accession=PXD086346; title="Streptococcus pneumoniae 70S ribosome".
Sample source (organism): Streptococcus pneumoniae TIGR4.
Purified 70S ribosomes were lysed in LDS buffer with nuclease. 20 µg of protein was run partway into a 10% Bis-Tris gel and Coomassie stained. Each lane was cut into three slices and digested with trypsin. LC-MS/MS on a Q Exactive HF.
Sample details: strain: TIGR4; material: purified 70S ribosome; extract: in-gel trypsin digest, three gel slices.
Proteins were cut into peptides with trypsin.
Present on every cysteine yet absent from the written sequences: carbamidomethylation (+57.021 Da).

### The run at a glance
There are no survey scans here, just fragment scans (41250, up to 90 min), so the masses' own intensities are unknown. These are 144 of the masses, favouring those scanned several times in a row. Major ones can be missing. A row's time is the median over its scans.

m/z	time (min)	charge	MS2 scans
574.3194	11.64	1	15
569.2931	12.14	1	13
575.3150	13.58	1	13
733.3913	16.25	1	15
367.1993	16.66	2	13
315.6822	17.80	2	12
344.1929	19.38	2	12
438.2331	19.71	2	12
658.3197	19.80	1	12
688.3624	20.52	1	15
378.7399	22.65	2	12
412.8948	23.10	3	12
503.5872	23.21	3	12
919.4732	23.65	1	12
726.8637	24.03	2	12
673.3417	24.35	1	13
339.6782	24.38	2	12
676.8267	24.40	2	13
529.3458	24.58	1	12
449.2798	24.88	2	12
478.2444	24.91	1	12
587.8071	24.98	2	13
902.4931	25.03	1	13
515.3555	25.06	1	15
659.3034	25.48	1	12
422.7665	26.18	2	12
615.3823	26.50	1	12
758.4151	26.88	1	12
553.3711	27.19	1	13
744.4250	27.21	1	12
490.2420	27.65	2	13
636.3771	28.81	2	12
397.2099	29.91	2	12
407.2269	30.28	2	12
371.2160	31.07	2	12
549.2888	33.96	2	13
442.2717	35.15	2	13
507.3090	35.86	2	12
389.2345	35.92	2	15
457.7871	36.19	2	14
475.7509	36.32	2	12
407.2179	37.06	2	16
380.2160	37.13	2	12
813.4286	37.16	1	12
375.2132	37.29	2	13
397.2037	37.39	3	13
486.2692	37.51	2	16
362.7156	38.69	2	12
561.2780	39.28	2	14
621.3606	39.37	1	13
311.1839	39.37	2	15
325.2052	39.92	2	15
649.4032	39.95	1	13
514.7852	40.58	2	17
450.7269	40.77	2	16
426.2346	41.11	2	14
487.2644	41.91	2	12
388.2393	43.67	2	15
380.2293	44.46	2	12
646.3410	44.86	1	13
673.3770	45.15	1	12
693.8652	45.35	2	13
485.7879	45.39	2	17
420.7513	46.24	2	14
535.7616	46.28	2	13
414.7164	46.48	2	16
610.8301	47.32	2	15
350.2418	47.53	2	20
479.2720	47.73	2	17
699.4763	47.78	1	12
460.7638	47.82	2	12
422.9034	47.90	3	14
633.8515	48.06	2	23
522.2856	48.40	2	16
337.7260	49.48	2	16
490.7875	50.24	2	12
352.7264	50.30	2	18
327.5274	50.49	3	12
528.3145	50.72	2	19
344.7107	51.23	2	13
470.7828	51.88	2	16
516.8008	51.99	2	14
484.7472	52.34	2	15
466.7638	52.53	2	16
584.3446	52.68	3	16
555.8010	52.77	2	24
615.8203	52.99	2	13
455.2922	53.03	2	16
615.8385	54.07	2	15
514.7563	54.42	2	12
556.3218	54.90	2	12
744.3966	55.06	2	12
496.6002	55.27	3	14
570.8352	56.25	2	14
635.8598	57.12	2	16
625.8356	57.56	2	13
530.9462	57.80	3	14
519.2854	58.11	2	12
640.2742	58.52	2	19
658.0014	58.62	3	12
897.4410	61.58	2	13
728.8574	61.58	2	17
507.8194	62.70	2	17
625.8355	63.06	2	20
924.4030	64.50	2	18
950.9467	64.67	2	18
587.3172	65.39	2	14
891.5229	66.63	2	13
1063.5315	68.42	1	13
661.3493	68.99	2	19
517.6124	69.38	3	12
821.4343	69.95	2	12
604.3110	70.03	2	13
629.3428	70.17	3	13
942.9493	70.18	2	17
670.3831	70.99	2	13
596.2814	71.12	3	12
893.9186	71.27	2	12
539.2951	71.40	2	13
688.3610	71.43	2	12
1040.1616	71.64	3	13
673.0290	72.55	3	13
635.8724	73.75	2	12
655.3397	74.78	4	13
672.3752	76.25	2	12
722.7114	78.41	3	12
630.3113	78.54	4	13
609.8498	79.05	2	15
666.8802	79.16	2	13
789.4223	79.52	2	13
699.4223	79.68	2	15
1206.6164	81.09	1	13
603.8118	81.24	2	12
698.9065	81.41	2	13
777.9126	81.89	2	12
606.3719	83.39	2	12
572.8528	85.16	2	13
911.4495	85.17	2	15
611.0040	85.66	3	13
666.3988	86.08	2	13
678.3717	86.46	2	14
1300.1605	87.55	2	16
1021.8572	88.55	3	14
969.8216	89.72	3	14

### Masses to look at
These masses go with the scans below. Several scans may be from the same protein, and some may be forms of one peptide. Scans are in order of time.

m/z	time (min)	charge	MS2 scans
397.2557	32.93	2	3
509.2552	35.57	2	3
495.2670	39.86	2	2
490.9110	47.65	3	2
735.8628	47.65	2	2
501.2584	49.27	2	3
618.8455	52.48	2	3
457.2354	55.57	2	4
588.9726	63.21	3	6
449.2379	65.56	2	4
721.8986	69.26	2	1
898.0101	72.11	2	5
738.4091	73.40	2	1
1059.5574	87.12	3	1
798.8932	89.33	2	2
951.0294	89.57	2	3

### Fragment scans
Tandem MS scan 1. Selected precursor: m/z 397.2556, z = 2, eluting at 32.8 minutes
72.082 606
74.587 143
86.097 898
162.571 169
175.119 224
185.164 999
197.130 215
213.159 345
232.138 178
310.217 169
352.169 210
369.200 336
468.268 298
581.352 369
Proposed sequence: VLLVHGR 99%
Protein: alanine transaminase (SP_1994, A0A0H2URS4)
Identified fragments:
- imm V, 72.082
- imm L/I, 86.097
- y1, 175.119
- a2, 185.164
- b2, 213.159
- y2, 232.138
- y3-NH3, 352.169
- y3, 369.200
- y4, 468.268
- y5, 581.352

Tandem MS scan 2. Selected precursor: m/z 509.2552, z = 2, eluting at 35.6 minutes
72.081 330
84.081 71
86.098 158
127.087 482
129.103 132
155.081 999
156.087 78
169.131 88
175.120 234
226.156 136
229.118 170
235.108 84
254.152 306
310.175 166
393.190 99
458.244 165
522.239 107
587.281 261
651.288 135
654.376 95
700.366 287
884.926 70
Proposed sequence: GPVLEEAM[+15.9949]R 99%
Protein: alanine transaminase (SP_1994, A0A0H2URS4)
Identified fragments:
- imm V, 72.081
- imm L/I, 86.098
- a2, 127.087
- b2, 155.081
- y1, 175.120
- a3, 226.156
- b3, 254.152
- y3, 393.190
- y4, 522.239
- y5-CH4SO, 587.281
- y5, 651.288
- y6-CH4SO, 700.366

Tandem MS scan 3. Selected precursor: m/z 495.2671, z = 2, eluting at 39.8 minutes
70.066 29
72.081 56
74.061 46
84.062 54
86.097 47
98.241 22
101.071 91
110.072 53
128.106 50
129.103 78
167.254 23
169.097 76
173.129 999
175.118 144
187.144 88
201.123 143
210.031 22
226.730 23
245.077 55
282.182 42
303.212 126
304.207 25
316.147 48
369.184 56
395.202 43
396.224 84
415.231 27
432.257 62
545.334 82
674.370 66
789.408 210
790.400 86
Proposed sequence: SLEEDLKR 80%; else anything else 20%
Protein: CCA-adding enzyme (cca, Q97PP9), if the peptide is right
Identified fragments:
- imm L/I, 86.097
- a2, 173.129
- y1, 175.118
- b2, 201.123
- int. ED, 245.077
- y2, 303.212
- y6++, 395.202
- y6, 789.408

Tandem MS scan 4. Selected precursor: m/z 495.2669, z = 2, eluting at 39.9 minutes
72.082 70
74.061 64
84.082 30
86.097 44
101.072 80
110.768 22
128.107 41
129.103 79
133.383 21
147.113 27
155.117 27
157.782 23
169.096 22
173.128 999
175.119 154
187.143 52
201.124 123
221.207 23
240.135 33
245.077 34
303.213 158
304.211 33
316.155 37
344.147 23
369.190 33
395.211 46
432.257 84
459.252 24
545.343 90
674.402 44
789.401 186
Proposed sequence: SLEEDLKR 70%; else anything else 30%
Protein: CCA-adding enzyme (cca, Q97PP9), if the peptide is right
Identified fragments:
- imm K-NH3, 84.082
- imm L/I, 86.097
- a2, 173.128
- y1, 175.119
- b2, 201.124
- int. ED, 245.077
- y2, 303.213
- y6++, 395.211
- y6, 789.401

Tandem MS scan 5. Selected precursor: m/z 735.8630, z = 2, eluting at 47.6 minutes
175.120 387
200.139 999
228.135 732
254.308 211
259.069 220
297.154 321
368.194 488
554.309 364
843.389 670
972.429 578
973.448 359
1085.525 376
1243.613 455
Proposed sequence: NLSAIESSDIHER 99%
Protein: UDP-N-acetylglucosamine 2-epimerase (cps4L, A0A0H2UNJ4)
Identified fragments:
- y1, 175.120
- a2, 200.139
- b2, 228.135
- b3-H2O, 297.154
- b4-H2O, 368.194
- y4, 554.309
- y7, 843.389
- y8, 972.429
- y9, 1085.525
- y11, 1243.613

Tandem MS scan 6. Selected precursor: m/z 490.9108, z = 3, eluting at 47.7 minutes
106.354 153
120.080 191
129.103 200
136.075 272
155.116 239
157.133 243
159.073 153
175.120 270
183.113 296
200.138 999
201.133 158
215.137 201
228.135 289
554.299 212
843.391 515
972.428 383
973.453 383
The same neutral mass as scan 5, at another charge and at about the same time. Recurring here: that scan's b2, y1, y4, y7 and y8.
Proposed sequence: NLSAIESSDIHER 90%
Protein: UDP-N-acetylglucosamine 2-epimerase (cps4L, A0A0H2UNJ4)
Identified fragments:
- y1, 175.120
- a2, 200.138
- b2, 228.135
- y4, 554.299
- y7, 843.391
- y8, 972.428

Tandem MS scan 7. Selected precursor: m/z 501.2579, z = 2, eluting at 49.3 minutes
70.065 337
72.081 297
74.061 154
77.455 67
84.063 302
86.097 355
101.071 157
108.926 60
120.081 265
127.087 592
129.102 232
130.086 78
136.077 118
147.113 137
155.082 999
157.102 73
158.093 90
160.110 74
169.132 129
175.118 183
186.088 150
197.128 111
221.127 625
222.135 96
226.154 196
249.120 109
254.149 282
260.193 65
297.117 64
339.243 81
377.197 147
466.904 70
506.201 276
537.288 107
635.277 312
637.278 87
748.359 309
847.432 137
Relative to scan 2, the neutral mass is about 15.99 Da lighter. The peaks in common include scan 2's b2, b3 and y1. Moved by the same mass: that scan's y3 to 377.197.
Proposed sequence: GPVLEEAMR 99%
Protein: alanine transaminase (SP_1994, A0A0H2URS4)
Identified fragments:
- imm P, 70.065
- imm V, 72.081
- imm L/I, 86.097
- a2, 127.087
- b2, 155.082
- y1-NH3, 158.093
- int. PV-CO, 169.132
- y1, 175.118
- int. PV, 197.128
- a3, 226.154
- b3, 254.149
- y3, 377.197
- y5, 635.277
- y6, 748.359
- y7, 847.432

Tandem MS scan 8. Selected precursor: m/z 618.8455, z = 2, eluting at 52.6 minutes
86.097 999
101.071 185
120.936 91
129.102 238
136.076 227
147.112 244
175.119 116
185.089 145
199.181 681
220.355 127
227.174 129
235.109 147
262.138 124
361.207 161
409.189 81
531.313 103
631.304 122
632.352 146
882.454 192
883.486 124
Proposed sequence: IIQSYTGIVDK 99%
Protein: UDP-N-acetylglucosamine 2-epimerase (cps4L, A0A0H2UNJ4)
Identified fragments:
- imm L/I, 86.097
- imm Q, 101.071
- y1-H2O, 129.102
- imm Y, 136.076
- y1, 147.112
- a2, 199.181
- b2, 227.174
- y2, 262.138
- y3, 361.207
- y5, 531.313
- y6, 632.352
- y8, 882.454

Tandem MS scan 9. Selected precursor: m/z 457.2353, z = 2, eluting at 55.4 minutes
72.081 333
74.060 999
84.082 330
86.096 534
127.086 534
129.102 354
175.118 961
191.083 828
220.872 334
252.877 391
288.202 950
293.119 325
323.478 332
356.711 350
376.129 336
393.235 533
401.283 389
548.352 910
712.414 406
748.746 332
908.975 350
Proposed sequence: M[+15.9949]AM[+15.9949]FLLR 99%
Protein: Aspartate--ammonia ligase (asnA, Q97NQ0)
Identified fragments:
- imm L/I, 86.096
- y1, 175.118
- a2, 191.083
- y2, 288.202
- y3, 401.283
- y4, 548.352

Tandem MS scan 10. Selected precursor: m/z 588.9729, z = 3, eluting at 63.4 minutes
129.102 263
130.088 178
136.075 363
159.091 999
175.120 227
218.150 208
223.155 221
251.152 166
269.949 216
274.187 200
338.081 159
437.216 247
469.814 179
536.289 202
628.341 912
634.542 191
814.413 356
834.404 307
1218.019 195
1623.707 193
Proposed sequence: HIGEVQTSVWPQEVR 99%
Protein: Aspartate--ammonia ligase (asnA, Q97NQ0)
Identified fragments:
- imm W, 159.091
- y1, 175.120
- a2, 223.155
- b2, 251.152
- y2, 274.187
- b4, 437.216
- b5, 536.289
- y5, 628.341
- y6, 814.413
- b8-H2O, 834.404

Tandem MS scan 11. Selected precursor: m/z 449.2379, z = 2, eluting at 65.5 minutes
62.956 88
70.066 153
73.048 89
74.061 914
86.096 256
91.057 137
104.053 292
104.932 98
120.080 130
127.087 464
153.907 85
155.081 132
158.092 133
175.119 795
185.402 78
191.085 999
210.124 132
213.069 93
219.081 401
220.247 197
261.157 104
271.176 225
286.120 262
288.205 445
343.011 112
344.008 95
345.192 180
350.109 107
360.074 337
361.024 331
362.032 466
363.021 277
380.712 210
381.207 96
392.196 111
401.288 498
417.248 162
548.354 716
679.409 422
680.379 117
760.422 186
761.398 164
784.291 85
Compared with scan 9, this peptide measures about 15.99 Da lighter. The peaks in common include that scan's y1, y2, y3 and y4.
Proposed sequence: M[+15.9949]AMFLLR 99%
Protein: Aspartate--ammonia ligase (asnA, Q97NQ0)
Identified fragments:
- imm L/I, 86.096
- imm M, 104.053
- imm F, 120.080
- b2-CH4SO, 155.081
- y1-NH3, 158.092
- y1, 175.119
- a2, 191.085
- b2, 219.081
- y2-NH3, 271.176
- y2, 288.205
- y3, 401.288
- y4, 548.354
- y5, 679.409

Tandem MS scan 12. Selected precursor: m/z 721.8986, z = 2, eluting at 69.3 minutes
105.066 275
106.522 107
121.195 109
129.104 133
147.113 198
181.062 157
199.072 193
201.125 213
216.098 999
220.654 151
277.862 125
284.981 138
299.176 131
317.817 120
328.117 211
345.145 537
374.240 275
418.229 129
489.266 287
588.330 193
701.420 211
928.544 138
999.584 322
Proposed sequence: SQEVANLLVDAGVK 99%
Protein: Redox-sensing transcriptional repressor Rex (rex, Q97QV8)
Identified fragments:
- y1-H2O, 129.104
- y1, 147.113
- b2-NH3, 199.072
- b2, 216.098
- b3-NH3, 328.117
- b3, 345.145
- y4, 374.240
- y5, 489.266
- y6, 588.330
- y7, 701.420
- y9, 928.544
- y10, 999.584

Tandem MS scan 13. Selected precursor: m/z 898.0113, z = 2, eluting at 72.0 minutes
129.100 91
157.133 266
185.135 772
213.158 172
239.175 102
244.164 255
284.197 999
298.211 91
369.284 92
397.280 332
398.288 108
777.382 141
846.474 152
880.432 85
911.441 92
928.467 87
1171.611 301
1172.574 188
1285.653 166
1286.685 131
Proposed sequence: AIVLINPNNPTGALYPK 90%
Protein: alanine transaminase (SP_1994, A0A0H2URS4)
Identified fragments:
- y1-H2O, 129.100
- a2, 157.133
- int. IV, 213.158
- y2, 244.164
- b3, 284.197
- a4, 369.284
- b4, 397.280
- y8, 846.474
- y11, 1171.611
- y12, 1285.653

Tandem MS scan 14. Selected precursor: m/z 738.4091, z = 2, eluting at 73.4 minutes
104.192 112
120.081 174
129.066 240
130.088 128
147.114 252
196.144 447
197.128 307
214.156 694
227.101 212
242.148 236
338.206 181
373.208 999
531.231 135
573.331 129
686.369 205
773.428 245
Proposed sequence: QILSNFSLSIPEK 90%
Protein: Amino acid ABC transporter, ATP-binding protein (SP_1501, A0A0H2UR17)
Identified fragments:
- imm F, 120.081
- y1-NH3, 130.088
- y1, 147.114
- a2, 214.156
- int. PE, 227.101
- b2, 242.148
- b3-NH3, 338.206
- y3, 373.208
- y5, 573.331
- y7, 773.428

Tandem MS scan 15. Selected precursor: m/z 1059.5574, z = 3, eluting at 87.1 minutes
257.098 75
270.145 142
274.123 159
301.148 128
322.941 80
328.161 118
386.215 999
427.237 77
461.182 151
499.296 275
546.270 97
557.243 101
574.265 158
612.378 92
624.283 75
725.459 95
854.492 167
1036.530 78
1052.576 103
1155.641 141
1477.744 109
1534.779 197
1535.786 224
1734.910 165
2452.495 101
Proposed sequence: LCSNVLAQQVVQTSLGGHQSVDELLLPGGR with an M+1 precursor 90%
Protein: alanine transaminase (SP_1994, A0A0H2URS4)
Identified fragments:
- b2, 274.123
- int. SNV, 301.148
- int. AQQ, 328.161
- y4, 386.215
- int. CSNV, 461.182
- y5, 499.296
- a5, 546.270
- b5-NH3, 557.243
- b5, 574.265
- y6, 612.378
- y7, 725.459
- y11, 1155.641
- y15, 1534.779
- y15 iso1, 1535.786
- y17, 1734.910

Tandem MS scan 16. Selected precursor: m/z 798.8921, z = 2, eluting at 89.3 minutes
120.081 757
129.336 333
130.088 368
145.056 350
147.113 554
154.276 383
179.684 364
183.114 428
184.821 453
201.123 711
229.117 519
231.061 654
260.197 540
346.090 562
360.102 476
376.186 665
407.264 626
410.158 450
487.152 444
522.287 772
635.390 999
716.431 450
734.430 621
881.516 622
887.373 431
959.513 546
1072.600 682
Proposed sequence: IDDDEQFVLDFLK 99%
Protein: alanine transaminase (SP_1994, A0A0H2URS4)
Identified fragments:
- imm F, 120.081
- y1-NH3, 130.088
- y1, 147.113
- a2, 201.123
- b2, 229.117
- int. DD, 231.061
- y2, 260.197
- int. DDD, 346.090
- int. DDE, 360.102
- int. LDF, 376.186
- y3, 407.264
- y4, 522.287
- y6-H2O, 716.431
- y7, 881.516

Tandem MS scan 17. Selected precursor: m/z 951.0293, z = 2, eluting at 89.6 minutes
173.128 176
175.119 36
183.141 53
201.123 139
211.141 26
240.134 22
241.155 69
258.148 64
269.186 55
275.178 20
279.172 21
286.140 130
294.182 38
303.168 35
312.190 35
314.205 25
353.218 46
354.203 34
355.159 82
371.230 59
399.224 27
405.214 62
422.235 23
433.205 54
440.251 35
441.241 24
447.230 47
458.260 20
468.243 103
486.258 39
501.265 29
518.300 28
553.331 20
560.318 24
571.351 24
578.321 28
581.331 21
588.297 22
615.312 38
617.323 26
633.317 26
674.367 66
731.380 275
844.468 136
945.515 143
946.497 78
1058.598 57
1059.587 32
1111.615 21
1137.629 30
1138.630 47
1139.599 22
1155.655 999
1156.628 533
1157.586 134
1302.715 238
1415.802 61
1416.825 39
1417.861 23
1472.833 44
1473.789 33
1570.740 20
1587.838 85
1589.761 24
Proposed sequence: SLLN[+0.9840]GLFPLTIGGGIGQSR 99%
Protein: Aspartate--ammonia ligase (asnA, Q97NQ0)
Identified fragments:
- a2, 173.128
- y1, 175.119
- b2, 201.123
- int. LN[+0.9840]G, 286.140
- int. PLT-H2O, 294.182
- int. PLT, 312.190
- b3, 314.205
- int. LLN[+0.9840]G, 399.224
- y4, 447.230
- a5, 458.260
- b5-H2O, 468.243
- b5, 486.258
- y5, 560.318
- y12++, 578.321
- b6-H2O, 581.331
- y7, 674.367
- y8, 731.380
- y9, 844.468
- y10, 945.515
- y11, 1058.598
- y12-H2O, 1137.629
- y12-NH3, 1138.630
- y12, 1155.655
- y13, 1302.715
- y14, 1415.802
- y15, 1472.833
- y16, 1587.838

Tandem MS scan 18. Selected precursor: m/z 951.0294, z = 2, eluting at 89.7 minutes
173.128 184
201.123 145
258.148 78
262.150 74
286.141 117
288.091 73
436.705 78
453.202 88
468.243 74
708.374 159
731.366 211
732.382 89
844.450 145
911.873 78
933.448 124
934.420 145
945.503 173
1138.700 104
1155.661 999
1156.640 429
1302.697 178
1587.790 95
The same precursor as scan 17 and at about the same time. Shared peaks include scan 17's b2, y8, y9, y10, y12 and y13.
Proposed sequence: SLLN[+0.9840]GLFPLTIGGGIGQSR 90%
Protein: Aspartate--ammonia ligase (asnA, Q97NQ0)
Identified fragments:
- a2, 173.128
- b2, 201.123
- y2, 262.150
- b5-H2O, 468.243
- y8, 731.366
- y9, 844.450
- y10, 945.503
- y12, 1155.661
- y13, 1302.697

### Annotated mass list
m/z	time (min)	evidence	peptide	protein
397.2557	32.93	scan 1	VLLVHGR	alanine transaminase (A0A0H2URS4)
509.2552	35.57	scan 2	GPVLEEAM[+15.9949]R	alanine transaminase (A0A0H2URS4)
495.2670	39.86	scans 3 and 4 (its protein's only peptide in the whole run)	SLEEDLKR (uncertain)	cca, if the peptide is right (rests on one peptide)
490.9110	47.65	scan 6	NLSAIESSDIHER	cps4L
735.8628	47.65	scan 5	NLSAIESSDIHER	cps4L
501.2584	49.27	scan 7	GPVLEEAMR	alanine transaminase (A0A0H2URS4)
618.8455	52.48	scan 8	IIQSYTGIVDK	cps4L
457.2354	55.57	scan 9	M[+15.9949]AM[+15.9949]FLLR	asnA
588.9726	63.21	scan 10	HIGEVQTSVWPQEVR	asnA
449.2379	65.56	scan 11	M[+15.9949]AMFLLR	asnA
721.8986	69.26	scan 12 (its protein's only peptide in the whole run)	SQEVANLLVDAGVK	rex (rests on one peptide)
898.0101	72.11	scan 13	AIVLINPNNPTGALYPK	alanine transaminase (A0A0H2URS4)
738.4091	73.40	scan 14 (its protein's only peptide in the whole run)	QILSNFSLSIPEK	Amino acid ABC transporter, ATP-binding protein (A0A0H2UR17) (rests on one peptide)
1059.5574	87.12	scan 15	LCSNVLAQQVVQTSLGGHQSVDELLLPGGR with an M+1 precursor	alanine transaminase (A0A0H2URS4)
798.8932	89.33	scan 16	IDDDEQFVLDFLK	alanine transaminase (A0A0H2URS4)
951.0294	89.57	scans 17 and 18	SLLN[+0.9840]GLFPLTIGGGIGQSR	asnA

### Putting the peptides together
- Scans 1, 2, 7, 13, 15 and 16: 5 peptides of alanine transaminase (SP_1994, A0A0H2URS4). These scans cover residues 19-27, 171-187, 276-305, 345-357 and 361-367 of its 404 residues.
- Scans 5, 6 and 8: 2 peptides of UDP-N-acetylglucosamine 2-epimerase (cps4L, A0A0H2UNJ4). These scans cover residues 193-205 and 378-388 of its 394 residues.
- Scans 9, 10, 11, 17 and 18: 3 peptides of Aspartate--ammonia ligase (asnA, Q97NQ0). These scans cover residues 281-306 and 309-323 of its 330 residues.